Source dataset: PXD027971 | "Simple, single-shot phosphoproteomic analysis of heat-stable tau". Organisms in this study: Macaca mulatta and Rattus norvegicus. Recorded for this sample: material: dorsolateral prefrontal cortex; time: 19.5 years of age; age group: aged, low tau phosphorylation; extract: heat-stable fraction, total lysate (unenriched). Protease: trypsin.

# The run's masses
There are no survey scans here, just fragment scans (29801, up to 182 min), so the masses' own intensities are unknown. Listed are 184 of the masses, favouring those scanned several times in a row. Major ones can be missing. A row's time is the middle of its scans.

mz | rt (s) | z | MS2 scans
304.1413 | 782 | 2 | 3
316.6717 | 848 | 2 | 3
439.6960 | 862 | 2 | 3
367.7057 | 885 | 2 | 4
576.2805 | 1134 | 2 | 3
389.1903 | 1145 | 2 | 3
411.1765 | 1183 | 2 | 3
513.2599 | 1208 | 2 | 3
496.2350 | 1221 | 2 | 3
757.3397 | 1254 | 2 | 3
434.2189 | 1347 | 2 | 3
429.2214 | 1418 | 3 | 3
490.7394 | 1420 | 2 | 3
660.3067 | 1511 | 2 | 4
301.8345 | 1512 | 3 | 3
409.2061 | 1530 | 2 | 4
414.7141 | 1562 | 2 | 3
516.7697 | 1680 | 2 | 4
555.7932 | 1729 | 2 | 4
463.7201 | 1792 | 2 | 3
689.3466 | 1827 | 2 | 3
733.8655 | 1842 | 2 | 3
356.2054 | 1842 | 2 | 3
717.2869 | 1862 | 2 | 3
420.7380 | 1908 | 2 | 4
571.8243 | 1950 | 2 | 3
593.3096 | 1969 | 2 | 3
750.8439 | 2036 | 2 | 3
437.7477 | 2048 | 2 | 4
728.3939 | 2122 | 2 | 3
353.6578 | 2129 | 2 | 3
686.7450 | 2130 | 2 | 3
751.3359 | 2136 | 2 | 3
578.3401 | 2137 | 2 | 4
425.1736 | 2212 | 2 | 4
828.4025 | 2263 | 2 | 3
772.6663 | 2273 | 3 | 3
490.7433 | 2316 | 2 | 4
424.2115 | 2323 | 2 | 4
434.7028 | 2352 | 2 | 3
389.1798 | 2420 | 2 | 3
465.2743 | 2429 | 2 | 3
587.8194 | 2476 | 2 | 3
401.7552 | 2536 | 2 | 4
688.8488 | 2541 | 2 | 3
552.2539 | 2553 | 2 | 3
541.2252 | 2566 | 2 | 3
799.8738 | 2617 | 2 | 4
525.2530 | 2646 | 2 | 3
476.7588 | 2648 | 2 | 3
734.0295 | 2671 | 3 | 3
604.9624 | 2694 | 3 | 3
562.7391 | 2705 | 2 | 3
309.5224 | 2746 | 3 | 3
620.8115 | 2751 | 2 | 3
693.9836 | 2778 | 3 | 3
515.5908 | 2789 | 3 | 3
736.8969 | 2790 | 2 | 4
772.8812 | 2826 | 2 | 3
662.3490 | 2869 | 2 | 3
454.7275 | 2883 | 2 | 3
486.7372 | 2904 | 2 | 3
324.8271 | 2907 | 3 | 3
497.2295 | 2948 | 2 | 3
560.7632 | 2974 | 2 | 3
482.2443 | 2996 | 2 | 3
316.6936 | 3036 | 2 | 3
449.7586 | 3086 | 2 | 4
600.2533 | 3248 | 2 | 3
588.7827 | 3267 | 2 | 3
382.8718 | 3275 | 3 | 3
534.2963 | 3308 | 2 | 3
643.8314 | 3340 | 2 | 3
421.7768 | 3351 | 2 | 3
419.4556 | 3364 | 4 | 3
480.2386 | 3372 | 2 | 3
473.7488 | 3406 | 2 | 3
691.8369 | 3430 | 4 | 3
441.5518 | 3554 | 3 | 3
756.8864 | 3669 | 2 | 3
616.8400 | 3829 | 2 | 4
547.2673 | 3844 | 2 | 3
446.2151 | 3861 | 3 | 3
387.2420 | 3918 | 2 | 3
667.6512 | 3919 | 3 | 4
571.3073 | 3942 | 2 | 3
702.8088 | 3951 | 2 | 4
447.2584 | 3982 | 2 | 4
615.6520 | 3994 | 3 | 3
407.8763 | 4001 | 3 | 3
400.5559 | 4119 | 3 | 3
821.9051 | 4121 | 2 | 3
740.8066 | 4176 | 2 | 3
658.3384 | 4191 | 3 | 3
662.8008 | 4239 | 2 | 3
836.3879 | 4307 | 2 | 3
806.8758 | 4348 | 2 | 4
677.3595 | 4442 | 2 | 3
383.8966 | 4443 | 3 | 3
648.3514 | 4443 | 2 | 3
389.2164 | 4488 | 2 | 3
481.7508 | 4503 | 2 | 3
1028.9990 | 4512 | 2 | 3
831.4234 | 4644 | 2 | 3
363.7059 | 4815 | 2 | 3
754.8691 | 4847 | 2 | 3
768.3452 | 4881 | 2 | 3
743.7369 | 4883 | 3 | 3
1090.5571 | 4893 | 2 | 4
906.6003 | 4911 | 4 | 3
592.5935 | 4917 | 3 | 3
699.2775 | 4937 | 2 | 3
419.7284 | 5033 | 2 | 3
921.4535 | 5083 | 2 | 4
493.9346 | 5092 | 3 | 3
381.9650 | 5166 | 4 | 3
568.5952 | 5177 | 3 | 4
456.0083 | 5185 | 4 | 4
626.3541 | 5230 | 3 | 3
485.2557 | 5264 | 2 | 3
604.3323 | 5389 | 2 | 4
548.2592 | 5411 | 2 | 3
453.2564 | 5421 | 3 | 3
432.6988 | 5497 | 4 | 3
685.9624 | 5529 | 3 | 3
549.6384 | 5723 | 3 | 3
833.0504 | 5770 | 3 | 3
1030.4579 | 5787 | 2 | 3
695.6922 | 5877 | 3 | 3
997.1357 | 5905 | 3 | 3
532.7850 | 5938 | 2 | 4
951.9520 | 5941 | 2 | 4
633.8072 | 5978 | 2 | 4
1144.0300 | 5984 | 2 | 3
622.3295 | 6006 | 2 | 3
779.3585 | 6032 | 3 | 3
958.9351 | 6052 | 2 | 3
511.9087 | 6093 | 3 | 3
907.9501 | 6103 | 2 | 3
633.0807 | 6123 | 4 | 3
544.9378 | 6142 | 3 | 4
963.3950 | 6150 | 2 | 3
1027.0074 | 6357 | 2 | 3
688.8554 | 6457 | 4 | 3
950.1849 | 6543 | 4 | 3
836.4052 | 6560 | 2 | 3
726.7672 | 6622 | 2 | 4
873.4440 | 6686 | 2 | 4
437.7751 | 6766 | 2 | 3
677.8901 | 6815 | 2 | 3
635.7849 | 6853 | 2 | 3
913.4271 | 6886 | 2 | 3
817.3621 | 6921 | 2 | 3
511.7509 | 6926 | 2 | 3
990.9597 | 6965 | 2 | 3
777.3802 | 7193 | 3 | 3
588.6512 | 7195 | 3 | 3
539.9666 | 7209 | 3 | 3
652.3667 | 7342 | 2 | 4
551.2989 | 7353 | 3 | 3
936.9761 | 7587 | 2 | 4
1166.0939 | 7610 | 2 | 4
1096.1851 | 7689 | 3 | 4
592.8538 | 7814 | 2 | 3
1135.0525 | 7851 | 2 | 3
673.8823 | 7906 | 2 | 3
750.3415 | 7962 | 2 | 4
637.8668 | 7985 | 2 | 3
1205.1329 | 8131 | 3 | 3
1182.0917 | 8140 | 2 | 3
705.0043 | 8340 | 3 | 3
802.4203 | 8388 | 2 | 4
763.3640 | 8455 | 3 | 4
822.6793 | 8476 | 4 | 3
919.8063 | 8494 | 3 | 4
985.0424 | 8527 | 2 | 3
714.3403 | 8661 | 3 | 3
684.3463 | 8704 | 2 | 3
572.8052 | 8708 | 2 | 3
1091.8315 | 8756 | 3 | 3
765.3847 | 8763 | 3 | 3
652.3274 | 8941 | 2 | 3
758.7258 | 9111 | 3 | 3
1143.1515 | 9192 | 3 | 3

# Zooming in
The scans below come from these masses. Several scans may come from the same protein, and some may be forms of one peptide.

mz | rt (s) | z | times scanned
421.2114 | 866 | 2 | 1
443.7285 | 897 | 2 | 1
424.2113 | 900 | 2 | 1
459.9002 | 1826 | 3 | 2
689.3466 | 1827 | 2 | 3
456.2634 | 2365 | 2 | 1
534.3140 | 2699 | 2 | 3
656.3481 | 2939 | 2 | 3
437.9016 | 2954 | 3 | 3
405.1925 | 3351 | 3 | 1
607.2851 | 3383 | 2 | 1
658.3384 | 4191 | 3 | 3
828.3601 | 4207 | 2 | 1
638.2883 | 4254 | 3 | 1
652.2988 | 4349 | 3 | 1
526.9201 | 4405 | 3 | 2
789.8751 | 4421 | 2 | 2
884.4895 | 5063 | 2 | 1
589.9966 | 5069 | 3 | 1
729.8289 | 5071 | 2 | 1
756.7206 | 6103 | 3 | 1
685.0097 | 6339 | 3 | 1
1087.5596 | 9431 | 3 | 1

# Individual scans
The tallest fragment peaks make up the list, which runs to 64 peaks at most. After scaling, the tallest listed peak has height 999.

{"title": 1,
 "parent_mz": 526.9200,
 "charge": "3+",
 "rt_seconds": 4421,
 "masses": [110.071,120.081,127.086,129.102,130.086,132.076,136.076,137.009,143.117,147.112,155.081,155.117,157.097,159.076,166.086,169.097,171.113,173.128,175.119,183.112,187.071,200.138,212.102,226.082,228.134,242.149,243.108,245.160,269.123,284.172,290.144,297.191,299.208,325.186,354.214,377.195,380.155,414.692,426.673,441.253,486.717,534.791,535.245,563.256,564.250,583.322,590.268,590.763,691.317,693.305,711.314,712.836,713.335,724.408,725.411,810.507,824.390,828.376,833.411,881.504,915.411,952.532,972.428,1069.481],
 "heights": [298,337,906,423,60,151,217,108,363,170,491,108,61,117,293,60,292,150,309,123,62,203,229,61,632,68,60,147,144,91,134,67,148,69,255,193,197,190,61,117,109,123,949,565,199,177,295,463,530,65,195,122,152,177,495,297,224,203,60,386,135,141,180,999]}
Top candidate: GPGGLQPGSHQGEMAR
Confidence: 0.99
Also possible: n/a
Protein: Bassoon presynaptic cytomatrix protein (BSN, F7G7A7)
Labelled peaks:
H immonium: 110.071
a2: 127.086
GL-CO internal: 143.117
b2: 155.081
GE-CO internal: 159.076
GL internal: 171.113
y1: 175.119
GE internal: 187.071
b3: 212.102
GGL internal: 228.134
LQ internal: 242.149
b4: 269.123
PGGL internal: 325.186
y3: 377.195
y7++: 414.692
y9++: 486.717
y10++: 535.245
y5: 563.256
PGSHQG internal: 564.250
y11-H2O++: 590.268
y11-NH3++: 590.763
y6: 691.317
y14++: 712.836
y14++ isotope: 713.335
y7: 828.376
y8: 915.411
y9: 972.428
y10: 1069.481

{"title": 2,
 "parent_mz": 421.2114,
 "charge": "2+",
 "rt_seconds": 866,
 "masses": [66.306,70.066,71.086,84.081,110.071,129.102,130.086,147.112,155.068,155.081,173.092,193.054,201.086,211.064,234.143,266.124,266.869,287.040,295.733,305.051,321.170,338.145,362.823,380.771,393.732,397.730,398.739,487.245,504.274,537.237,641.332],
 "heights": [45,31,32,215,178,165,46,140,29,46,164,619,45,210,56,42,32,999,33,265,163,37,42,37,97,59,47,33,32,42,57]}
Top candidate: AEHQAASK
Confidence: 0.99
Also possible: n/a
Protein: Bassoon presynaptic cytomatrix protein (BSN, F7G7A7)
Labelled peaks:
K-NH3 immonium: 84.081
H immonium: 110.071
y1-H2O: 129.102
y1-NH3: 130.086
y1: 147.112
a2: 173.092
b2: 201.086
y2: 234.143
y6++: 321.170
b3: 338.145
y5-NH3: 487.245
y5: 504.274
b5: 537.237
y6: 641.332

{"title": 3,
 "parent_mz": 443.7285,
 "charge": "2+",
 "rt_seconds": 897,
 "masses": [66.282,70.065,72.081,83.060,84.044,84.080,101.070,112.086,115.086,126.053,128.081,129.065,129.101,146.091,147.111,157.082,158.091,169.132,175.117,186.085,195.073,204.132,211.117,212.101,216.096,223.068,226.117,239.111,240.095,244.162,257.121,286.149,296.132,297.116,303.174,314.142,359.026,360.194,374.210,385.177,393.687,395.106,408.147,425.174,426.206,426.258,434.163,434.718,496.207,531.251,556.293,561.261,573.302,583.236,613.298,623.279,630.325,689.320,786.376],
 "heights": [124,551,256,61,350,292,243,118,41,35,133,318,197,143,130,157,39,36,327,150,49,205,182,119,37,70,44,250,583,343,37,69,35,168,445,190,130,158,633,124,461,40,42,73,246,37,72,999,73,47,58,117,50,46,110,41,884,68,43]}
Top candidate: QQGQAAGAR
Confidence: 0.99
Also possible: n/a
Protein: Bassoon presynaptic cytomatrix protein (BSN, F7G7A7)
Labelled peaks:
Q-NH3 immonium: 84.044
a1: 101.070
R-NH3 immonium: 112.086
AG internal: 129.065
y1-NH3: 158.091
y1: 175.117
QG internal: 186.085
b2-H2O: 239.111
b2-NH3: 240.095
b2: 257.121
a3: 286.149
b3-H2O: 296.132
b3-NH3: 297.116
y3: 303.174
b3: 314.142
y4: 374.210
QGQA internal: 385.177
b4-NH3: 425.174
parent-H2O++: 434.718
b5-NH3: 496.207
y6: 573.302
y7-NH3: 613.298
b7-H2O: 623.279
y7: 630.325

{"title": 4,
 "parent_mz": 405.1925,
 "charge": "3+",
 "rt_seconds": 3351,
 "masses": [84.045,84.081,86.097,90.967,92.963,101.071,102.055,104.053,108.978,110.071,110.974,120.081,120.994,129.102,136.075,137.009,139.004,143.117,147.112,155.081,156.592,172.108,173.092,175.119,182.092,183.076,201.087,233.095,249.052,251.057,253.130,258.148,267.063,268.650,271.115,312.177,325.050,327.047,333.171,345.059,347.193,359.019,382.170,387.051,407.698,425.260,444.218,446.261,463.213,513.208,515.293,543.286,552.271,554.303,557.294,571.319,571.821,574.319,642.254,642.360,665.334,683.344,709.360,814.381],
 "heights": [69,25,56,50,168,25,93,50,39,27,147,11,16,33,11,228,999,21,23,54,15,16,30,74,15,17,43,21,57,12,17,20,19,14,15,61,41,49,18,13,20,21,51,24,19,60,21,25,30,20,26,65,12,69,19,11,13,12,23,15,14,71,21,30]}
Top candidate: QAAEMEELHR
Confidence: 0.99
Also possible: n/a
Protein: Bassoon presynaptic cytomatrix protein (BSN, F7G7A7) (or a close relative)
Labelled peaks:
E-H2O immonium: 84.045
L/I immonium: 86.097
a1: 101.071
E immonium: 102.055
M immonium: 104.053
H immonium: 110.071
y2++: 156.592
a2: 172.108
y1: 175.119
b2-H2O: 182.092
b2-NH3: 183.076
b3-H2O: 253.130
y4-H2O++: 268.650
y2: 312.177
y5-H2O++: 333.171
b4-H2O: 382.170
y6++: 407.698
y3: 425.260
y7-H2O++: 463.213
b5-H2O: 513.208
y4: 554.303
b6-H2O: 642.254
y5-H2O: 665.334
y5: 683.344
y6: 814.381
Likely interfering peptide: TREGVVQVAEK, 3+, precursor 405.89. Ions: y1 147.112, y3 347.193, b4 444.218, y4 446.261, b5 543.286, y5 574.319

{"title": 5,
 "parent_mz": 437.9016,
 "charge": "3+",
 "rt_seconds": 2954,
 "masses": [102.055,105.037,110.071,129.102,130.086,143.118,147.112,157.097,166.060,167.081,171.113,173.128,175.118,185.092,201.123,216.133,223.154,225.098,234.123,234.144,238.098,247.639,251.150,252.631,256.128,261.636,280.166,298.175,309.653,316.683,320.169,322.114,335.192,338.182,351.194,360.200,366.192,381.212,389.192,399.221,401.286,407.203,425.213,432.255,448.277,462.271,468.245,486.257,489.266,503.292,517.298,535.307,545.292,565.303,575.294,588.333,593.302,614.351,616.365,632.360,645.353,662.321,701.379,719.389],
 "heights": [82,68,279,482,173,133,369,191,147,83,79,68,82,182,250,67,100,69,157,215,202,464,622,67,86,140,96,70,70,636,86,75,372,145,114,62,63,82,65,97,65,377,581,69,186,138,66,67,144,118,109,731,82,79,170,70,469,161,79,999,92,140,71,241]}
Top candidate: LHSSPASPSLTSK
Confidence: 0.99
Also possible: n/a
Protein: Bassoon presynaptic cytomatrix protein (BSN, F7G7A7)
Labelled peaks:
H immonium: 110.071
y1-H2O: 129.102
y1-NH3: 130.086
y1: 147.112
SP-CO internal: 157.097
SP-H2O internal: 167.081
SL-CO internal: 173.128
SP internal: 185.092
SL internal: 201.123
y2-H2O: 216.133
a2: 223.154
HS internal: 225.098
y2: 234.144
b2: 251.150
b5-H2O++: 252.631
SPA internal: 256.128
b5++: 261.636
PSL-H2O internal: 280.166
PSL internal: 298.175
y6++: 316.683
b3-H2O: 320.169
y3: 335.192
b3: 338.182
y7-H2O++: 351.194
y7++: 360.200
PSLT internal: 399.221
b4-H2O: 407.203
b4: 425.213
y4: 448.277
PSLTS internal: 486.257
y5-H2O: 517.298
y5: 535.307
b6-H2O: 575.294
b6: 593.302
y6-H2O: 614.351
y6: 632.360
b7-H2O: 662.321
y7-H2O: 701.379
y7: 719.389

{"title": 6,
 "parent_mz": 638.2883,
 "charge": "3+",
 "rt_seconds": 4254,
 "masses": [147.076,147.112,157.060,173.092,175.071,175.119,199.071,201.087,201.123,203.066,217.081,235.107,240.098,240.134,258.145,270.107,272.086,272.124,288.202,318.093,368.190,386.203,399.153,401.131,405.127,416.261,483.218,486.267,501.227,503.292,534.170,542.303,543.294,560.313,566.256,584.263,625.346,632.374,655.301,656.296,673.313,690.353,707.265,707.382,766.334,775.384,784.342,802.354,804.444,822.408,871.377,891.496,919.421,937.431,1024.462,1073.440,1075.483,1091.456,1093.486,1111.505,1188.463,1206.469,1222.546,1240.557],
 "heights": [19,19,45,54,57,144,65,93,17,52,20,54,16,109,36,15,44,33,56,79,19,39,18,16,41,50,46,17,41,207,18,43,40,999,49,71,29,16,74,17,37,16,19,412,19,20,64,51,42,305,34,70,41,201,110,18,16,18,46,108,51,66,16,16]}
Top candidate: EKQDTAESSDDFGSQLR
Confidence: 0.99
Also possible: n/a
Protein: Bassoon presynaptic cytomatrix protein (BSN, F7G7A7)
Labelled peaks:
SS-CO internal: 147.076
SS-H2O internal: 157.060
TA internal: 173.092
SS internal: 175.071
y1: 175.119
DT-H2O internal: 199.071
AE internal: 201.087
SD internal: 203.066
DT internal: 217.081
b2-H2O: 240.134
b2: 258.145
y2: 288.202
SDD internal: 318.093
b3-H2O: 368.190
b3: 386.203
SSDD internal: 405.127
y3: 416.261
b4-H2O: 483.218
y4-NH3: 486.267
b4: 501.227
y4: 503.292
y5-H2O: 542.303
y5: 560.313
b5-H2O: 584.263
b6-H2O: 655.301
y12++: 656.296
b6: 673.313
y6-NH3: 690.353
y6: 707.382
b7-H2O: 784.342
b7: 802.354
y7: 822.408
b8-H2O: 871.377
y8-H2O: 919.421
y8: 937.431
y9: 1024.462
b10-H2O: 1073.440
b10: 1091.456
y10-H2O: 1093.486
y10: 1111.505
b11-H2O: 1188.463
b11: 1206.469

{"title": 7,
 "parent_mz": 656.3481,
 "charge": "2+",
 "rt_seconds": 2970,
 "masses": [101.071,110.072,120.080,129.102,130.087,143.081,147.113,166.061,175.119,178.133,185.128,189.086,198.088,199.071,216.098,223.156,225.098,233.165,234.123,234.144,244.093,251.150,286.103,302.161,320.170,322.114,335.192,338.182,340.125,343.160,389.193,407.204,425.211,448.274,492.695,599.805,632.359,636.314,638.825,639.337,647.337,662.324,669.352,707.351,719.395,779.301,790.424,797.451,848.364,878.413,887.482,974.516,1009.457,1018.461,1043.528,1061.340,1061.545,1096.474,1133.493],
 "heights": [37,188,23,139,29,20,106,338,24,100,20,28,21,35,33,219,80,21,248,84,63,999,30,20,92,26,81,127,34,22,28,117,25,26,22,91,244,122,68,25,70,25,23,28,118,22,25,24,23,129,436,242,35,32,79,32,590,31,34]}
The same neutral mass as scan 5, at another charge and at about the same time. The peaks in common include that scan's b3, b4, y1, y2, y3, y4, y6 and y7.
Top candidate: LHSSPASPSLTSK
Confidence: 0.99
Also possible: n/a
Protein: Bassoon presynaptic cytomatrix protein (BSN, F7G7A7)
Labelled peaks:
H immonium: 110.072
y1-H2O: 129.102
y1-NH3: 130.087
y1: 147.113
TS internal: 189.086
a2: 223.156
HS internal: 225.098
y2: 234.144
b2: 251.150
b3-H2O: 320.170
y3: 335.192
b3: 338.182
SSPA internal: 343.160
b8++: 389.193
b4-H2O: 407.204
b4: 425.211
y4: 448.274
y12++: 599.805
y6: 632.359
parent-H2O++: 647.337
b7-H2O: 662.324
y7: 719.395
y8: 790.424
y9: 887.482
y10: 974.516
y11-H2O: 1043.528
y11: 1061.545

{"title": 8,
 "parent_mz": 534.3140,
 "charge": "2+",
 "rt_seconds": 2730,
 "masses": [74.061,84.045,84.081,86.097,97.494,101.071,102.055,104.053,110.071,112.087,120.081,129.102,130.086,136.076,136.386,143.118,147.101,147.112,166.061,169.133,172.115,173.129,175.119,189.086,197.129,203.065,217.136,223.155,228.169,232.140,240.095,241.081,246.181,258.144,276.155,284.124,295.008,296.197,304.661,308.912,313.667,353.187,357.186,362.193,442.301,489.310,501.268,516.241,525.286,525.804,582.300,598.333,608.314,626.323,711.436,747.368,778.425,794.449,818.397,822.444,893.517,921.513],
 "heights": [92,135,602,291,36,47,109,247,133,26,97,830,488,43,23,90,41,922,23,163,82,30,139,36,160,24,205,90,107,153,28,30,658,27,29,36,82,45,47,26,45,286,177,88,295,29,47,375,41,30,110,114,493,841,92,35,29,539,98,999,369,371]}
Top candidate: RAEPATPVVK
Confidence: 0.99
Also possible: n/a
Protein: Bassoon presynaptic cytomatrix protein (BSN, F7G7A7)
Labelled peaks:
T immonium: 74.061
E-H2O immonium: 84.045
K-NH3 immonium: 84.081
E immonium: 102.055
R-NH3 immonium: 112.087
y1-H2O: 129.102
y1-NH3: 130.086
y1: 147.112
PV-CO internal: 169.133
PV internal: 197.129
y2-H2O: 228.169
y2: 246.181
PVV internal: 296.197
b6-H2O++: 304.661
b6++: 313.667
b7-H2O++: 353.187
b3: 357.186
b7++: 362.193
y4: 442.301
parent-NH3++: 525.804
a6: 598.333
b6-H2O: 608.314
b6: 626.323
y7: 711.436
a8: 794.449
b8: 822.444
a9: 893.517
b9: 921.513

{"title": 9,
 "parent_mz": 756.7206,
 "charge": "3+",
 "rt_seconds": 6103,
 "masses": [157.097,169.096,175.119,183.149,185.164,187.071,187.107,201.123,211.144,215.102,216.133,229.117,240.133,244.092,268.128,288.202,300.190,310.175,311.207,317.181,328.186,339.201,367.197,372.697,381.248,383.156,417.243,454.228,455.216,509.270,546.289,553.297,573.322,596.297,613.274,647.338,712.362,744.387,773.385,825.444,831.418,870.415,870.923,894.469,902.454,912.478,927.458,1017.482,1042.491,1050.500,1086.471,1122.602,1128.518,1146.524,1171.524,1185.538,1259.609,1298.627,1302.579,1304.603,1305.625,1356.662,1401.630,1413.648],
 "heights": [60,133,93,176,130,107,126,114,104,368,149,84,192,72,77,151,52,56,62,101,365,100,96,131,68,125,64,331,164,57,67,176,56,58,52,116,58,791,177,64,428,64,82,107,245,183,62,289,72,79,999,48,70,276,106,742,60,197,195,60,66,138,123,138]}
Top candidate: SKTPPSNLSPIEDASPTEELR
Confidence: 0.90
Also possible: n/a
Protein: Bassoon presynaptic cytomatrix protein (BSN, F7G7A7)
Labelled peaks:
y1: 175.119
b2: 216.133
y2: 288.202
b3: 317.181
y6++: 372.697
y3: 417.243
PIED internal: 455.216
PPSNL internal: 509.270
y4: 546.289
b11-NH3++: 553.297
y5: 647.338
b7: 712.362
y6: 744.387
b8: 825.444
y7: 831.418
y16-H2O++: 870.415
y16-NH3++: 870.923
b9-H2O: 894.469
y8: 902.454
b9: 912.478
y9: 1017.482
b11: 1122.602
y10-H2O: 1128.518
y10: 1146.524
y11: 1259.609
y12: 1356.662

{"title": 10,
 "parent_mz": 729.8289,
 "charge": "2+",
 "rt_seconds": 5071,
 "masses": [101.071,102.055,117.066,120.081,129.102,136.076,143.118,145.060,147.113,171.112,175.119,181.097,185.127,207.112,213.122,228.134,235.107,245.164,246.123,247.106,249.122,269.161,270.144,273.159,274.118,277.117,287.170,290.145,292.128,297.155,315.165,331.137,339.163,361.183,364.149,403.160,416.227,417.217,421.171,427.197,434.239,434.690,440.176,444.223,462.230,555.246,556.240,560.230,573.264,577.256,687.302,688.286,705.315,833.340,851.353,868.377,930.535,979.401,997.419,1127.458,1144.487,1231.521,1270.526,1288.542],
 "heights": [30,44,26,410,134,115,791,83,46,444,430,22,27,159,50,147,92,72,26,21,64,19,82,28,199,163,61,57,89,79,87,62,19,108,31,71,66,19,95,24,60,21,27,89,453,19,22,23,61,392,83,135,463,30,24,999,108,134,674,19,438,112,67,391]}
Top candidate: GLGSFEYQDTADR
Confidence: 0.99
Also possible: n/a
Protein: Bassoon presynaptic cytomatrix protein (BSN, F7G7A7)
Labelled peaks:
Q immonium: 101.071
E immonium: 102.055
GS-CO internal: 117.066
F immonium: 120.081
Y immonium: 136.076
a2: 143.118
GS internal: 145.060
b2: 171.112
y1: 175.119
SF-CO internal: 207.112
b3: 228.134
SF internal: 235.107
FE-CO internal: 249.122
FE internal: 277.117
a4: 287.170
y2: 290.145
YQ internal: 292.128
b4-H2O: 297.155
b4: 315.165
y3: 361.183
SFE internal: 364.149
EYQ-H2O internal: 403.160
EYQ internal: 421.171
a5: 434.239
y7++: 434.690
b5-H2O: 444.223
b5: 462.230
y5-NH3: 560.230
b6-H2O: 573.264
y5: 577.256
y6-H2O: 687.302
y6-NH3: 688.286
y6: 705.315
y7-NH3: 851.353
y7: 868.377
b9: 997.419
y9-NH3: 1127.458
y9: 1144.487
y10: 1231.521
y11-H2O: 1270.526
y11: 1288.542

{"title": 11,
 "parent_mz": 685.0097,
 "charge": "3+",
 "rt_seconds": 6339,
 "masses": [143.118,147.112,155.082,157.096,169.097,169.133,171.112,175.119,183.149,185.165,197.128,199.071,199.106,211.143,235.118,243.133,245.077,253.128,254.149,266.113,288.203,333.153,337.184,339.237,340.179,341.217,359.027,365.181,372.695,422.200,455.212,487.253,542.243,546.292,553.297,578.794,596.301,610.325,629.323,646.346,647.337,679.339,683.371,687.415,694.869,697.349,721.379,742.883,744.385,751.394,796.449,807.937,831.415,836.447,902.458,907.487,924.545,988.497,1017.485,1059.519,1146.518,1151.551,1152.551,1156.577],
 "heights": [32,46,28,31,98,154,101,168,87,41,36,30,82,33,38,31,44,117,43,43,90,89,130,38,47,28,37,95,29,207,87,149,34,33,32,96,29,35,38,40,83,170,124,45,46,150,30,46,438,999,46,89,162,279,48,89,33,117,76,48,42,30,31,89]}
Compared with scan 9, this peptide measures about 215.13 Da lighter. The peaks in common include scan 9's y4, y5, y6, y6++, y7, y8, y9 and y10. Moved by the same mass: scan 9's b8 to 610.325 (b6 here), b9 to 697.349 (b7 here), b11 to 907.487 (b9 here).
Top candidate: TPPSNLSPIEDASPTEELR
Confidence: 0.99
Also possible: n/a
Protein: Bassoon presynaptic cytomatrix protein (BSN, F7G7A7) (or a close relative)
Labelled peaks:
a2: 171.112
y1: 175.119
b2: 199.106
y2: 288.203
b4-H2O: 365.181
y6++: 372.695
PIED internal: 455.212
y4: 546.292
PPSNLS internal: 596.301
b6: 610.325
y5-H2O: 629.323
y5: 647.337
parent-NH3+++: 679.339
b7: 697.349
y6: 744.385
y7: 831.415
y8: 902.458
b9: 907.487
y9: 1017.485
y10: 1146.518
b11: 1151.551
b11 isotope: 1152.551

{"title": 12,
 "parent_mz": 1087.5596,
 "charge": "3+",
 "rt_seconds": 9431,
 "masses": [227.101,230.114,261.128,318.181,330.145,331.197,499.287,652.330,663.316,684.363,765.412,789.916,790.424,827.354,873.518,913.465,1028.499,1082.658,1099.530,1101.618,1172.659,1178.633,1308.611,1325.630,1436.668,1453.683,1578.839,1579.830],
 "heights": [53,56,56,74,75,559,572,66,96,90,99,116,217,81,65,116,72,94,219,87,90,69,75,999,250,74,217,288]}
Top candidate: LFGLGASLLTQASTLM(ox)SVQPEADTQGQPAPSK isolated at M+1
Confidence: 0.90
Also possible: n/a
Protein: Bassoon presynaptic cytomatrix protein (BSN, F7G7A7)
Labelled peaks:
PE internal: 227.101
TQ internal: 230.114
b3: 318.181
y3: 331.197
y5: 499.287
y13++: 663.316
y7: 684.363
y9: 913.465
y10: 1028.499
y11: 1099.530
b11: 1101.618
b12: 1172.659
y13-NH3: 1308.611
y13: 1325.630
y14-NH3: 1436.668
y14: 1453.683

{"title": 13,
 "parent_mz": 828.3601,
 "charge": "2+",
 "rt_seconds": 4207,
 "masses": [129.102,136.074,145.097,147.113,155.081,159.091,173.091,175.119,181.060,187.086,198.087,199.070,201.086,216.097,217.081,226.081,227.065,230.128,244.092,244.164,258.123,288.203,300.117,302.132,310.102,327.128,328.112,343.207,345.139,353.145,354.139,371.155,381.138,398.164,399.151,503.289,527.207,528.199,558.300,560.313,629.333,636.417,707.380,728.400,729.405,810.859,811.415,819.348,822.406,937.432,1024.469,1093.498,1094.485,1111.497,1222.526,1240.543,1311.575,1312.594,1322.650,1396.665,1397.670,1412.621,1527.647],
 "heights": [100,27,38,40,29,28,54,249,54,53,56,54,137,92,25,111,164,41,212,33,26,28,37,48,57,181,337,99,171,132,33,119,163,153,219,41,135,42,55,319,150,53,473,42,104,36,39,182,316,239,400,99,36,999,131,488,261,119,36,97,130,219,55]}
Relative to scan 6, this peptide measures about 257.14 Da lighter. The peaks in common include that scan's y2, y4, y5, y6, y7, y8, y9 and y10. Shifted by that mass: scan 6's b4 to 244.092 (b2 here).
Top candidate: QDTAESSDDFGSQLR
Confidence: 0.99
Also possible: n/a
Protein: Bassoon presynaptic cytomatrix protein (BSN, F7G7A7)
Labelled peaks:
TA-CO internal: 145.097
TA-H2O internal: 155.081
TA internal: 173.091
y1: 175.119
DT-H2O internal: 199.070
AE internal: 201.086
a2: 216.097
DT internal: 217.081
b2-H2O: 226.081
b2-NH3: 227.065
b2: 244.092
y2: 288.203
TAE internal: 302.132
b3-H2O: 327.128
b3-NH3: 328.112
b3: 345.139
b4-H2O: 398.164
b4-NH3: 399.151
y4: 503.289
b5-H2O: 527.207
y5: 560.313
y6: 707.380
parent-H2O++: 819.348
y7: 822.406
y8: 937.432
y9: 1024.469
y10: 1111.497
y11-H2O: 1222.526
y11: 1240.543
y12: 1311.575
y13: 1412.621
y14: 1527.647

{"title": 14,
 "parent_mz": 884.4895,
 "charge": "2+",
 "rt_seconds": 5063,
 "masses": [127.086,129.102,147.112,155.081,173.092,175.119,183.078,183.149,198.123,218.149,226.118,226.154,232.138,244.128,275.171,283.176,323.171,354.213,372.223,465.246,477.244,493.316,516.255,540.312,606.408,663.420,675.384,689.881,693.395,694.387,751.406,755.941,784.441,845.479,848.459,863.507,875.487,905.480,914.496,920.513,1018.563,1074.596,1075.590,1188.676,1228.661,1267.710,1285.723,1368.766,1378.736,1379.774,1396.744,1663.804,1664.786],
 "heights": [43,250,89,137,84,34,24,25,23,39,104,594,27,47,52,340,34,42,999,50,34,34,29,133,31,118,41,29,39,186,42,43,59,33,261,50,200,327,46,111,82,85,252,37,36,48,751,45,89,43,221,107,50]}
Top candidate: EAGPKPLGLGPGPGPAPGAK
Confidence: 0.99
Also possible: n/a
Protein: Bassoon presynaptic cytomatrix protein (BSN, F7G7A7)
Labelled peaks:
GP-CO internal: 127.086
y1-H2O: 129.102
y1: 147.112
GP internal: 155.081
a2: 173.092
b2-H2O: 183.078
y2: 218.149
AGP internal: 226.118
PK internal: 226.154
y3: 275.171
GPK internal: 283.176
PGPA internal: 323.171
y4-H2O: 354.213
y4: 372.223
b5-H2O: 465.246
PGPGPA internal: 477.244
y6: 540.312
b7-H2O: 675.384
b16-H2O++: 689.881
b7: 693.395
y8: 694.387
y9: 751.406
y17++: 755.941
y18++: 784.441
b9-H2O: 845.479
y10: 848.459
b9: 863.507
parent-H2O++: 875.487
y11: 905.480
b10: 920.513
y12: 1018.563
b12: 1074.596
y13: 1075.590
y14: 1188.676
b14: 1228.661
y15: 1285.723
a16: 1368.766
b16-H2O: 1378.736
b16: 1396.744

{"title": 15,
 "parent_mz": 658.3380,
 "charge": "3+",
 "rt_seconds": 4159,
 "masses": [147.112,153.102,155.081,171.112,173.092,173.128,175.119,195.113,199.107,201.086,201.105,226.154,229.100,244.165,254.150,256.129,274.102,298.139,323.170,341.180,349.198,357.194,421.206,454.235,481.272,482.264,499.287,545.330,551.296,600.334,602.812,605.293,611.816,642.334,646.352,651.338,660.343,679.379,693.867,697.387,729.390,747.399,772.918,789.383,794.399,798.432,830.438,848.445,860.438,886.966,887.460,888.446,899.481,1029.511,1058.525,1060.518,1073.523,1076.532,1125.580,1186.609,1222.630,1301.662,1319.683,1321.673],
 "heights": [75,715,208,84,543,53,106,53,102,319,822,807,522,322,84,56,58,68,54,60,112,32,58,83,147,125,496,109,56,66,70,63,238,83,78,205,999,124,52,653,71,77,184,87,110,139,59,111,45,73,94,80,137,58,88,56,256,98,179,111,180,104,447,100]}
Top candidate: AEPMPKPPPETTPTPGTPK
Confidence: 0.99
Also possible: n/a
Protein: Bassoon presynaptic cytomatrix protein (BSN, F7G7A7)
Labelled peaks:
y1: 147.112
PG internal: 155.081
TP-CO internal: 171.112
a2: 173.092
PP internal: 195.113
TP internal: 199.107
b2: 201.086
PM-CO internal: 201.105
y2-H2O: 226.154
PM internal: 229.100
y2: 244.165
TPG internal: 256.129
b3: 298.139
y7++: 349.198
MPK internal: 357.194
PPPE internal: 421.206
y5-H2O: 481.272
y5-NH3: 482.264
y5: 499.287
PMPKP internal: 551.296
y6: 600.334
y12-H2O++: 602.812
y12++: 611.816
PKPPPE internal: 646.352
y13-H2O++: 651.338
y13++: 660.343
y7-H2O: 679.379
y7: 697.387
y15++: 772.918
y8: 798.432
y17++: 886.966
y17++ isotope: 887.460
y9: 899.481
y11: 1125.580
y12: 1222.630
y13-H2O: 1301.662
y13: 1319.683

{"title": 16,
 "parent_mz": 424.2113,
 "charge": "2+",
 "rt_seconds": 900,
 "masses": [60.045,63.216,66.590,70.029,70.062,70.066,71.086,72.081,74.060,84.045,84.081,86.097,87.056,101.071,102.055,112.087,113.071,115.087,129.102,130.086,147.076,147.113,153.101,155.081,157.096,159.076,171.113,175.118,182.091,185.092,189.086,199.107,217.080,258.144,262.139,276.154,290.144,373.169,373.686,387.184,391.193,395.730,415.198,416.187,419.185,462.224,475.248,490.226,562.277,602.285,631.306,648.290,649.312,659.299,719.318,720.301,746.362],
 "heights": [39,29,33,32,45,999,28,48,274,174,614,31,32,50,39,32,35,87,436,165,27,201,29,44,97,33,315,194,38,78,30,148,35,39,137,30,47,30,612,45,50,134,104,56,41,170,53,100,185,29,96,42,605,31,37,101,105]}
Top candidate: TPSSAQEK
Confidence: 0.99
Also possible: n/a
Protein: Bassoon presynaptic cytomatrix protein (BSN, F7G7A7)
Labelled peaks:
S immonium: 60.045
P immonium: 70.066
a1: 74.060
E-H2O immonium: 84.045
K-NH3 immonium: 84.081
Q immonium: 101.071
E immonium: 102.055
y1-H2O: 129.102
y1-NH3: 130.086
y1: 147.113
PS-CO internal: 157.096
SA internal: 159.076
a2: 171.113
PS internal: 185.092
b2: 199.107
a3: 258.144
y2: 276.154
b4: 373.169
y7++: 373.686
y3-NH3: 387.184
parent-H2O++: 415.198
y4: 475.248
y5: 562.277
y6-H2O: 631.306
y6: 649.312
y7: 746.362

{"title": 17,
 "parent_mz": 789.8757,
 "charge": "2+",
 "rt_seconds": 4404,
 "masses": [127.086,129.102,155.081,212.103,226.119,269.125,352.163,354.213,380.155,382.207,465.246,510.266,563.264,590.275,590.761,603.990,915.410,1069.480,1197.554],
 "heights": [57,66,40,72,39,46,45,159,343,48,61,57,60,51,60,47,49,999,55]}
The same neutral mass as scan 1, at another charge and at about the same time. Shared peaks include scan 1's b2, b3, b4, y5, y8 and y10.
Top candidate: GPGGLQPGSHQGEMAR
Confidence: 0.90
Also possible: n/a
Protein: Bassoon presynaptic cytomatrix protein (BSN, F7G7A7)
Labelled peaks:
a2: 127.086
b2: 155.081
b3: 212.103
QP internal: 226.119
b4: 269.125
a5: 354.213
b5: 382.207
b6: 510.266
y5: 563.264
y11-H2O++: 590.275
y11-NH3++: 590.761
y8: 915.410
y10: 1069.480
y11: 1197.554

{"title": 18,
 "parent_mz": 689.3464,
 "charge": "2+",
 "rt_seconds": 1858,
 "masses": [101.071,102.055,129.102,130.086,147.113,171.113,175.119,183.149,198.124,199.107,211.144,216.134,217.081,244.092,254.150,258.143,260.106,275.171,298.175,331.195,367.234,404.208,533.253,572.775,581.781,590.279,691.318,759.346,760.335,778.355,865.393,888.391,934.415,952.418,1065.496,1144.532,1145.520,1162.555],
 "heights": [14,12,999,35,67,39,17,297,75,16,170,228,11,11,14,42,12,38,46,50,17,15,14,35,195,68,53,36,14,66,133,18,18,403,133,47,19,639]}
Top candidate: SKPLSSSTGEEQK
Confidence: 0.99
Also possible: n/a
Protein: Bassoon presynaptic cytomatrix protein (BSN, F7G7A7)
Labelled peaks:
Q immonium: 101.071
E immonium: 102.055
y1-H2O: 129.102
y1-NH3: 130.086
y1: 147.113
PL-CO internal: 183.149
b2-H2O: 198.124
b2-NH3: 199.107
PL internal: 211.144
b2: 216.134
y2-NH3: 258.143
y2: 275.171
PLS internal: 298.175
y3: 404.208
y4: 533.253
y11-H2O++: 572.775
y11++: 581.781
y5: 590.279
y6: 691.318
y7-H2O: 760.335
y7: 778.355
y8: 865.393
y9-H2O: 934.415
y9: 952.418
y10: 1065.496
y11-H2O: 1144.532
y11-NH3: 1145.520
y11: 1162.555

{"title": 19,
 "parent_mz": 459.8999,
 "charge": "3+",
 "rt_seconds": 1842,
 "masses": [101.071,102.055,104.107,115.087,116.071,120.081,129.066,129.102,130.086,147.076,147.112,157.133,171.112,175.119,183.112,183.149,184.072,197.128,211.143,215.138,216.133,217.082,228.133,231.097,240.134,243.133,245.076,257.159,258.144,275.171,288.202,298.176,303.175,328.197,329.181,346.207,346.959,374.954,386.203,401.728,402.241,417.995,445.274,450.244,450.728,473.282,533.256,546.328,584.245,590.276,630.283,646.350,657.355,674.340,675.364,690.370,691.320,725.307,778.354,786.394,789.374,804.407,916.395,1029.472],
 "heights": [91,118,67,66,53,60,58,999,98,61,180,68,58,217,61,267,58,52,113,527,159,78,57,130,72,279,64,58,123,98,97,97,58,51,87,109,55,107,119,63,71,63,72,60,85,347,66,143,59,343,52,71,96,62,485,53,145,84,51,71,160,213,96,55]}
The same neutral mass as scan 18, in a different charge state and at about the same time. Recurring here: that scan's b2, y1, y2, y4, y5, y6 and y7.
Top candidate: SKPLSSSTGEEQK
Confidence: 0.99
Also possible: n/a
Protein: Bassoon presynaptic cytomatrix protein (BSN, F7G7A7)
Labelled peaks:
Q immonium: 101.071
E immonium: 102.055
y1-H2O: 129.102
y1-NH3: 130.086
y1: 147.112
b2: 216.133
y2-H2O: 257.159
y2-NH3: 258.144
y2: 275.171
y3-H2O: 386.203
y4: 533.256
y5: 590.276
y6: 691.320
y7: 778.354

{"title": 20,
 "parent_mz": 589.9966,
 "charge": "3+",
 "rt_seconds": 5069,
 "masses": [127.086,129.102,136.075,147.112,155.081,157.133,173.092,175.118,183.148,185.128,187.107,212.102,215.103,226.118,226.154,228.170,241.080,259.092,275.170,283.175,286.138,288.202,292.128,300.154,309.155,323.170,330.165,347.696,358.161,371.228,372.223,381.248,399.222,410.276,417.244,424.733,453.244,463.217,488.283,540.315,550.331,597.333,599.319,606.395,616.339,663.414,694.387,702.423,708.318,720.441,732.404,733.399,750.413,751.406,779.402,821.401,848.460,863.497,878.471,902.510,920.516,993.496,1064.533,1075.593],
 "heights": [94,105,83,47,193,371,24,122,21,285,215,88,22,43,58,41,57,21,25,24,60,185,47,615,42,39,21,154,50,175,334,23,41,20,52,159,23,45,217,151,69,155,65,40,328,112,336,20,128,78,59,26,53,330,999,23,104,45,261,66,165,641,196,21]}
The same neutral mass as scan 14, at another charge and at about the same time. Shared peaks include scan 14's y1, y3, y4, y6, y8, y9, y10 and y13.
Top candidate: EAGPKPLGLGPGPGPAPGAK
Confidence: 0.99
Also possible: n/a
Protein: Bassoon presynaptic cytomatrix protein (BSN, F7G7A7)
Labelled peaks:
y1-H2O: 129.102
y1: 147.112
a2: 173.092
GPG internal: 212.102
AGP internal: 226.118
y3: 275.170
GPK internal: 283.175
GPGP internal: 309.155
PGPA internal: 323.170
y8++: 347.696
y4: 372.223
PLGL internal: 381.248
y10++: 424.733
y11++: 453.244
y6: 540.315
y7: 597.333
PKPLGL internal: 606.395
y8: 694.387
b8-H2O: 732.404
b8: 750.413
y9: 751.406
y10: 848.460
b9: 863.497
b10-H2O: 902.510
b10: 920.516
y13: 1075.593
Likely interfering peptide: LADVYQAELR, 2+, precursor 589.31. Ions: y1 175.118, b2 185.128, y2 288.202, b3 300.154, b4 399.222, y3 417.244, y4 488.283, y5 616.339, y6 779.402, y7 878.471, y8 993.496, y9 1064.533

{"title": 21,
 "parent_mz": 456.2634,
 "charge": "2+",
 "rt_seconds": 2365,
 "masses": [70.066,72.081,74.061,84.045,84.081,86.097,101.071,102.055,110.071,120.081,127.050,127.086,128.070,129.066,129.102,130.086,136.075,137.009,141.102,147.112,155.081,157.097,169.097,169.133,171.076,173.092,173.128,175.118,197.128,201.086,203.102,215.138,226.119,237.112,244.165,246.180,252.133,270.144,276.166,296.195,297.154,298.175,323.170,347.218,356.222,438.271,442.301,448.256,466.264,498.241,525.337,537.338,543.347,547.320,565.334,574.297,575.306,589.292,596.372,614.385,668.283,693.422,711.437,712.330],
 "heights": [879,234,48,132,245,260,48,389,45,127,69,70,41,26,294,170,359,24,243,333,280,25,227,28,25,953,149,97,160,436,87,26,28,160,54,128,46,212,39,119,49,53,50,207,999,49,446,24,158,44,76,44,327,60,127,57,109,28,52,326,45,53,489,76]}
Relative to scan 8, the neutral mass is about 156.10 Da lighter. Recurring here: that scan's y1, y2, y4 and y7. Moved by the same mass: that scan's b3 to 201.086 (b2 here).
Top candidate: AEPATPVVK
Confidence: 0.99
Also possible: n/a
Protein: Bassoon presynaptic cytomatrix protein (BSN, F7G7A7)
Labelled peaks:
P immonium: 70.066
V immonium: 72.081
T immonium: 74.061
E-H2O immonium: 84.045
K-NH3 immonium: 84.081
E immonium: 102.055
y1-H2O: 129.102
y1-NH3: 130.086
PA-CO internal: 141.102
y1: 147.112
PA internal: 169.097
PV-CO internal: 169.133
a2: 173.092
PV internal: 197.128
b2: 201.086
y2: 246.180
a3: 270.144
PVV internal: 296.195
TPV internal: 298.175
y7-H2O++: 347.218
y7++: 356.222
y4: 442.301
PATPV internal: 466.264
y5-H2O: 525.337
y5: 543.347
PATPVV internal: 565.334
y6-H2O: 596.372
y6: 614.385
y7-H2O: 693.422
y7: 711.437

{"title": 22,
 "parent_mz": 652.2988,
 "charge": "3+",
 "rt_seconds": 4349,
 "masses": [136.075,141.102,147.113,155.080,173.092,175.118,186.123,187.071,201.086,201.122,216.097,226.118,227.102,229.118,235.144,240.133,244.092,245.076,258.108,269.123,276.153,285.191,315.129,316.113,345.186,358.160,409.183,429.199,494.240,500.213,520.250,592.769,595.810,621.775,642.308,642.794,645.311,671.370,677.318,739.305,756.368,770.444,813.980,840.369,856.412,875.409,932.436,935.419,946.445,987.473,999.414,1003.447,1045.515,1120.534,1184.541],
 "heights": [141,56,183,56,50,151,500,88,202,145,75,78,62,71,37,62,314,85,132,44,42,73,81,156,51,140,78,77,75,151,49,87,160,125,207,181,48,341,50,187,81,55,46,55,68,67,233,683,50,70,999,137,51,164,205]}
Top candidate: GGEAEDLVGKPYSQDM(ox)SR
Confidence: 0.99
Also possible: n/a
Protein: Bassoon presynaptic cytomatrix protein (BSN, F7G7A7)
Labelled peaks:
Y immonium: 136.075
y1: 175.118
a3: 216.097
b3: 244.092
GEA internal: 258.108
VGK internal: 285.191
b4: 315.129
AED internal: 316.113
y3-CH4SO: 345.186
EDL internal: 358.160
y3: 409.183
AEDL internal: 429.199
y8++: 500.213
y10++: 592.769
y11++: 642.308
y6: 739.305
y13++: 756.368
y15++: 856.412
y8-CH4SO: 935.419
y8: 999.414
y10-CH4SO: 1120.534
y10: 1184.541

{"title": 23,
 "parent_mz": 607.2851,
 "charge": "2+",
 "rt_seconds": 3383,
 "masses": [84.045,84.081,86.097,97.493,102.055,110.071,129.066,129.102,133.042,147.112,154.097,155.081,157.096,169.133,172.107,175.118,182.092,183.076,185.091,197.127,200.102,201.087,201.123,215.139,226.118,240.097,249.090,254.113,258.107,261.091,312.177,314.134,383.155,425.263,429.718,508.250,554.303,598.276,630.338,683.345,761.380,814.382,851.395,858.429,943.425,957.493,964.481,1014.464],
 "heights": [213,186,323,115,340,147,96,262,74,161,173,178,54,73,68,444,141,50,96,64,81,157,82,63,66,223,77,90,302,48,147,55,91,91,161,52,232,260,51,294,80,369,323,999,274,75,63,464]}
Same neutral mass as scan 4, in a different charge state. The peaks in common include scan 4's y1, y2, y3, y4, y5 and y6.
Top candidate: QAAEMEELHR
Confidence: 0.99
Also possible: n/a
Protein: Bassoon presynaptic cytomatrix protein (BSN, F7G7A7) (or a close relative)
Labelled peaks:
E-H2O immonium: 84.045
L/I immonium: 86.097
E immonium: 102.055
H immonium: 110.071
a2: 172.107
y1: 175.118
b2-H2O: 182.092
b2-NH3: 183.076
b2: 200.102
AE internal: 201.087
b3-NH3: 254.113
EM internal: 261.091
y2: 312.177
b4-NH3: 383.155
y3: 425.263
y4: 554.303
parent-H2O++: 598.276
y5: 683.345
y6: 814.382
y7: 943.425
y8: 1014.464

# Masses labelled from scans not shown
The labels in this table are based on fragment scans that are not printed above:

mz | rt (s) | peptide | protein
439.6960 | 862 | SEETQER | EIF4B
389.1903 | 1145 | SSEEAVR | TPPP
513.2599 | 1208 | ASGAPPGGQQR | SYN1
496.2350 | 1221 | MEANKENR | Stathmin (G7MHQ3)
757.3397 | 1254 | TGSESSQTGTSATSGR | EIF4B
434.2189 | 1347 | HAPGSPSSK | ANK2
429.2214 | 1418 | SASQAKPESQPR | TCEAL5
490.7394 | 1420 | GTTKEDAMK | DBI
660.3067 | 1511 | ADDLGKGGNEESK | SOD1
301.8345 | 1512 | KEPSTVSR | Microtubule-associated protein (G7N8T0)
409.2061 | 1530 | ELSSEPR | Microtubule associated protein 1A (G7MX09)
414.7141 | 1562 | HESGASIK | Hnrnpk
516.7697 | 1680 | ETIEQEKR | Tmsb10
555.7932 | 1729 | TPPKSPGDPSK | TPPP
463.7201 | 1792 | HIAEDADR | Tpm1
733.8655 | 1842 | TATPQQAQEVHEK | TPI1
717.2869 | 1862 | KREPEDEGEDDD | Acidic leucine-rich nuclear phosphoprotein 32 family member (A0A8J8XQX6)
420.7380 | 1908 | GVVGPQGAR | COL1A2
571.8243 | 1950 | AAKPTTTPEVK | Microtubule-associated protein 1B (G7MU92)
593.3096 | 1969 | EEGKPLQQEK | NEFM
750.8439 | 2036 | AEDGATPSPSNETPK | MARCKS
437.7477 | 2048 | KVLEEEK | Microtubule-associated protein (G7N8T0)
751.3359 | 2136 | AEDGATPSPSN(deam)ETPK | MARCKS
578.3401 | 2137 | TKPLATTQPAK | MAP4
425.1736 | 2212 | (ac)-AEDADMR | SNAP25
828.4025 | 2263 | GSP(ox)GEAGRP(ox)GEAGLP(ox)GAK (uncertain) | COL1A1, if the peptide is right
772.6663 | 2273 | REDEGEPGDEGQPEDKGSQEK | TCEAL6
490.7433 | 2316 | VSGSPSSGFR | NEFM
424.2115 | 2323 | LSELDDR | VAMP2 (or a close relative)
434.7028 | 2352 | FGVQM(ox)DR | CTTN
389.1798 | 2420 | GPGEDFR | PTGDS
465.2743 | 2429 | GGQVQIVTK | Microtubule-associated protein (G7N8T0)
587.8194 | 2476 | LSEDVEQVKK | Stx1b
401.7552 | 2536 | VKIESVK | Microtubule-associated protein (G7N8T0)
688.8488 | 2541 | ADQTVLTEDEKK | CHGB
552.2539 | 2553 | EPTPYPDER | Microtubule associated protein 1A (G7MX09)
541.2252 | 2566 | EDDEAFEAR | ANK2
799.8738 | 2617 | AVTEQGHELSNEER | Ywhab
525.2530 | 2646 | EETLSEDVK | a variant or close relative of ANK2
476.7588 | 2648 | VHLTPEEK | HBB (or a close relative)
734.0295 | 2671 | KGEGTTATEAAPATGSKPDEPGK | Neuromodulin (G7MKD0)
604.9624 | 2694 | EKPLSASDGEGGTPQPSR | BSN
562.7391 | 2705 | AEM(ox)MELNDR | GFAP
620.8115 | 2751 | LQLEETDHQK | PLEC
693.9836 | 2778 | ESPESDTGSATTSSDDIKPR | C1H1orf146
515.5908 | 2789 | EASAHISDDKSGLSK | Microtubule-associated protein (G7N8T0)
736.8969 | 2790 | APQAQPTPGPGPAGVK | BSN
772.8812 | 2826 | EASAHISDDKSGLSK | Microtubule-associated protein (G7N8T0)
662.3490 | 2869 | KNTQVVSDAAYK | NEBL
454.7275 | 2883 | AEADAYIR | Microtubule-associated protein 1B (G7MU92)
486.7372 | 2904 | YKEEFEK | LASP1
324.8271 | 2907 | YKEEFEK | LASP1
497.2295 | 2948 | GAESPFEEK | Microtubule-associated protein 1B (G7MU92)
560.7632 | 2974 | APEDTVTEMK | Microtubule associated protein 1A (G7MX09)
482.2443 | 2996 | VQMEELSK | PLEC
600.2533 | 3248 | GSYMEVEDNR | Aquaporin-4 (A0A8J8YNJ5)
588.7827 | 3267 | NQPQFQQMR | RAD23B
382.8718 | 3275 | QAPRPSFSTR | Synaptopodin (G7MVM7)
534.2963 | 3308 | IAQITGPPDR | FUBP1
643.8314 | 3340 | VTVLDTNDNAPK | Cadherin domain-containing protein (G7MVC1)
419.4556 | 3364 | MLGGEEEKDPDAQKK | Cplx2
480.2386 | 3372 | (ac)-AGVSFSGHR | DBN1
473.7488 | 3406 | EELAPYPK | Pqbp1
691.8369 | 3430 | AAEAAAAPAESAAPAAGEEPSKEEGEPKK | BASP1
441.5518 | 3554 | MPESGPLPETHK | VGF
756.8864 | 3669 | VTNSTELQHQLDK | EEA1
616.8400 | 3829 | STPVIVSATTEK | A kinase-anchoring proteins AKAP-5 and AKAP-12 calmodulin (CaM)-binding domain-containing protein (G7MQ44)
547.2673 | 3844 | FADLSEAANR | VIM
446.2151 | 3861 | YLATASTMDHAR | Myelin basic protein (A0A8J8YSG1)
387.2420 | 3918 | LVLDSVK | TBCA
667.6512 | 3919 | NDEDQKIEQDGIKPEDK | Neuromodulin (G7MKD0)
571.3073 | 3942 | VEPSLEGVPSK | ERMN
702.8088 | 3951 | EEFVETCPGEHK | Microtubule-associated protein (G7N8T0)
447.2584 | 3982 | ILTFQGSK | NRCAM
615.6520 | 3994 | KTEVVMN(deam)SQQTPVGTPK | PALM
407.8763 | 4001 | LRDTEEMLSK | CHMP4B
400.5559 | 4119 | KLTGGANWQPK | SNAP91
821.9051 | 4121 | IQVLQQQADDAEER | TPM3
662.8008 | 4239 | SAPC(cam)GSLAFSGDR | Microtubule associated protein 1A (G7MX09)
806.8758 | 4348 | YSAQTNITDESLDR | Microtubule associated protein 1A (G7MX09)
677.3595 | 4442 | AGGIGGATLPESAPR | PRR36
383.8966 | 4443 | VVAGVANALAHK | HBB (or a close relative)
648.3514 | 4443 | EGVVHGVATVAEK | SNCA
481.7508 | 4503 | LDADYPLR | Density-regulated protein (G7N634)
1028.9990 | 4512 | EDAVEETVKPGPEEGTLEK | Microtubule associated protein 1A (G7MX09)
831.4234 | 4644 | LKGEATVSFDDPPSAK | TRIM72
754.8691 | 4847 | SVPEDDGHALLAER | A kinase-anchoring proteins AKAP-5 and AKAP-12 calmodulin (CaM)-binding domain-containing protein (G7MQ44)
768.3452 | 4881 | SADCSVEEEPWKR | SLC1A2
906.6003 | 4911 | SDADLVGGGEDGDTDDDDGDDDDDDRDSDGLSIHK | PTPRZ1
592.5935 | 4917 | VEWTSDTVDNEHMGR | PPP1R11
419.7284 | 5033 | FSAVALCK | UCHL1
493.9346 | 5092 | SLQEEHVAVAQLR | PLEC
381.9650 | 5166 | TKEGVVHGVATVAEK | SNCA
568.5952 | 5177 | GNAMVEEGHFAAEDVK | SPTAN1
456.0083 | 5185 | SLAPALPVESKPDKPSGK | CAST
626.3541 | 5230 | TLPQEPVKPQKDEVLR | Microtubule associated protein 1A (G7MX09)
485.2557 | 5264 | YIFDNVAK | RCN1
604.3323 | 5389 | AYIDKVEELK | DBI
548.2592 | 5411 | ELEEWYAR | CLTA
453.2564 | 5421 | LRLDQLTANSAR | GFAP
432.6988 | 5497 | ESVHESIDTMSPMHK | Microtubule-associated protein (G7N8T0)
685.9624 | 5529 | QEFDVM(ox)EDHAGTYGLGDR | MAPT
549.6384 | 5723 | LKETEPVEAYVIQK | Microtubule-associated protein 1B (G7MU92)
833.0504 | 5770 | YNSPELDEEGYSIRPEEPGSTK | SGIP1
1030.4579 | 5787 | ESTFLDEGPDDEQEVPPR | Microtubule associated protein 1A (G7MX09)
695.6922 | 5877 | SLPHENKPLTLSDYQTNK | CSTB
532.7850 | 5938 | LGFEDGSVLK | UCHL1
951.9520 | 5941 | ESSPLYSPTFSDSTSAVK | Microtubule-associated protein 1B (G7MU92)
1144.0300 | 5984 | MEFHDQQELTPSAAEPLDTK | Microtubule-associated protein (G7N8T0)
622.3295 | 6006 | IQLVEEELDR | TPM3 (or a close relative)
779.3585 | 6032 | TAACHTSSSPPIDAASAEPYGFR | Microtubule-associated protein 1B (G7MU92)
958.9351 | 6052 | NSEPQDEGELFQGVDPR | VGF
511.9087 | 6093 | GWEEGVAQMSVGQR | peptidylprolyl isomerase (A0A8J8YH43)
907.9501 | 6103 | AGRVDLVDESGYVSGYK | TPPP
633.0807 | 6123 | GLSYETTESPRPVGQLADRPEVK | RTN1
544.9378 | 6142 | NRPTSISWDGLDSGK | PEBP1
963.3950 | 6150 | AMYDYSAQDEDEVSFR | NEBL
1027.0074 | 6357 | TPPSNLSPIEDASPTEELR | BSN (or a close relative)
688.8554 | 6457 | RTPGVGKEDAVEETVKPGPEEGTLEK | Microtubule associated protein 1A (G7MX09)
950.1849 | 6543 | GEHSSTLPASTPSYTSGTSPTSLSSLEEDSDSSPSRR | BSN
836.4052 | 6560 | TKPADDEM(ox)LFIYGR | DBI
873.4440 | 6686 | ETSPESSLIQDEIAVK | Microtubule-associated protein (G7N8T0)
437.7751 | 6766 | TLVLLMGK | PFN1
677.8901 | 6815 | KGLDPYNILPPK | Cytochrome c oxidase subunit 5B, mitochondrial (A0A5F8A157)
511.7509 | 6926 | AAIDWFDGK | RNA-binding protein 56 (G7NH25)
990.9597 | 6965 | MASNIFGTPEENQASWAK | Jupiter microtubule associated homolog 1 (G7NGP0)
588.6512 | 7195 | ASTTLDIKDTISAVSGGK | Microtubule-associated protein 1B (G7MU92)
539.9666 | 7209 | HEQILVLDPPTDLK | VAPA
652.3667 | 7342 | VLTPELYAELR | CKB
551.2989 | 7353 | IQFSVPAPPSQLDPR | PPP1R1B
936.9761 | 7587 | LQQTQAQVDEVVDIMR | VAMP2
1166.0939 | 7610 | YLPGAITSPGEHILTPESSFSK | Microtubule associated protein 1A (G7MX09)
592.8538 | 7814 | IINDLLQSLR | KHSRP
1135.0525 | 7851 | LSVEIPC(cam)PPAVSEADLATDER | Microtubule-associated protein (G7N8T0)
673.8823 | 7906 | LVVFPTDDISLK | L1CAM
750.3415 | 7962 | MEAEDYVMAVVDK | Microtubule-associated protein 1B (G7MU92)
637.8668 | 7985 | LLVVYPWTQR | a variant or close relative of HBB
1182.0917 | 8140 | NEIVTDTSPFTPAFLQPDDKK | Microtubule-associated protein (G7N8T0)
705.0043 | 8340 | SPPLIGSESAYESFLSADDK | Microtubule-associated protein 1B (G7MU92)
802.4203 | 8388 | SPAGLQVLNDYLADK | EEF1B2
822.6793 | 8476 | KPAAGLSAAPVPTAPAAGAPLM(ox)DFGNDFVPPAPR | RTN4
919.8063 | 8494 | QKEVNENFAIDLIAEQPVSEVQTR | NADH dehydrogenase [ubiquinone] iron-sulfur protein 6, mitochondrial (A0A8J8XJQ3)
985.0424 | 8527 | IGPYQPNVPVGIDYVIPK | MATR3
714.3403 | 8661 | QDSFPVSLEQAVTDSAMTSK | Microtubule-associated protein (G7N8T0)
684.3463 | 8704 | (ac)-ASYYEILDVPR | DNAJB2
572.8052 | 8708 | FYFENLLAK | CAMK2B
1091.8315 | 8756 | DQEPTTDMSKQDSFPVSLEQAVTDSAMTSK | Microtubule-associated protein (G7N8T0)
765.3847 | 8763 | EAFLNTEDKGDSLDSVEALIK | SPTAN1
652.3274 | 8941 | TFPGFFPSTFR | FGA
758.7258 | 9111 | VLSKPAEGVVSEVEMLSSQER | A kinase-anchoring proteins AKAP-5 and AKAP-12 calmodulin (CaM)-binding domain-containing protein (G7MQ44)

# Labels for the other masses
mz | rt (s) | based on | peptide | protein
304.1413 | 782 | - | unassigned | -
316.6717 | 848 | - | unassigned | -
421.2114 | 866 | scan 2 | AEHQAASK | BSN
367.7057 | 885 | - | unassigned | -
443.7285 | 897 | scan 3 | QQGQAAGAR | BSN
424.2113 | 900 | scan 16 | TPSSAQEK | BSN
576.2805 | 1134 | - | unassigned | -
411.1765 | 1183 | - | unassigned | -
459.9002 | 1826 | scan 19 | SKPLSSSTGEEQK | BSN
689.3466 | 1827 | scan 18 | SKPLSSSTGEEQK | BSN
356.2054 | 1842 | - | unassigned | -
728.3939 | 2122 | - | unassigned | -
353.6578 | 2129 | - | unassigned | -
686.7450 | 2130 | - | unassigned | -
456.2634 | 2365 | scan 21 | AEPATPVVK | BSN
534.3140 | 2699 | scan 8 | RAEPATPVVK | BSN
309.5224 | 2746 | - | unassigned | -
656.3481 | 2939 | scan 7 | LHSSPASPSLTSK | BSN
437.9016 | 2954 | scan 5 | LHSSPASPSLTSK | BSN
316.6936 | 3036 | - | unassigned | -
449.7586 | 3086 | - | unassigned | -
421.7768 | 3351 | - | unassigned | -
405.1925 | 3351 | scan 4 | QAAEMEELHR | BSN (or a close relative)
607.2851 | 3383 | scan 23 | QAAEMEELHR | BSN (or a close relative)
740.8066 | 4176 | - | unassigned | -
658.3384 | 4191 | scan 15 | AEPMPKPPPETTPTPGTPK | BSN
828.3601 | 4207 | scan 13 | QDTAESSDDFGSQLR | BSN
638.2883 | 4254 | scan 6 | EKQDTAESSDDFGSQLR | BSN
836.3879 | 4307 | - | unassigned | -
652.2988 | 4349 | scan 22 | GGEAEDLVGKPYSQDM(ox)SR | BSN
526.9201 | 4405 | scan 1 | GPGGLQPGSHQGEMAR | BSN
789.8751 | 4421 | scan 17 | GPGGLQPGSHQGEMAR | BSN
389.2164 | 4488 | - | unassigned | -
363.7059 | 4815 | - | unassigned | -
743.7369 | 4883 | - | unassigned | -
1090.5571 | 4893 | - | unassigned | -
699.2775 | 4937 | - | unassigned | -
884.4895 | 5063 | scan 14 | EAGPKPLGLGPGPGPAPGAK | BSN
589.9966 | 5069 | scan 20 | EAGPKPLGLGPGPGPAPGAK | BSN
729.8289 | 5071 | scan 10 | GLGSFEYQDTADR | BSN
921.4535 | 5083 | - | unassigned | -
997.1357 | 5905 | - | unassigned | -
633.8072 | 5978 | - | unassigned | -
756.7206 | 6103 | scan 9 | SKTPPSNLSPIEDASPTEELR | BSN
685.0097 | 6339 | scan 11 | TPPSNLSPIEDASPTEELR | BSN (or a close relative)
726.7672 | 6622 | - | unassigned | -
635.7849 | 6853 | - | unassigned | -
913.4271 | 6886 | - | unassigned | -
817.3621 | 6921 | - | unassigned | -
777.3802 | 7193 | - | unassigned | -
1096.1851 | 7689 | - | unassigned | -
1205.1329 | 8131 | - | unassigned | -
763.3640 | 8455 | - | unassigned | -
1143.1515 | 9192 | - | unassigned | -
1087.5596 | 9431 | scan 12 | LFGLGASLLTQASTLM(ox)SVQPEADTQGQPAPSK isolated at M+1 | BSN

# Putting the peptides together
- Scans 1, 2, 3, 4, 5, 6, 7, 8, 9, 10, 11, 12, 13, 14, 15, 16, 17, 18, 19, 20, 21, 22 and 23: 18 peptides of Bassoon presynaptic cytomatrix protein (BSN, F7G7A7). These scans cover residues 47-62, 129-160, 173-192, 222-229, 380-387, 395-413, 420-429, 437-454, 526-538, 575-591, 870-900, 981-989, 1003-1015 and 1136-1148 of its 3722 residues. 2 of the peptides could also come from a close relative.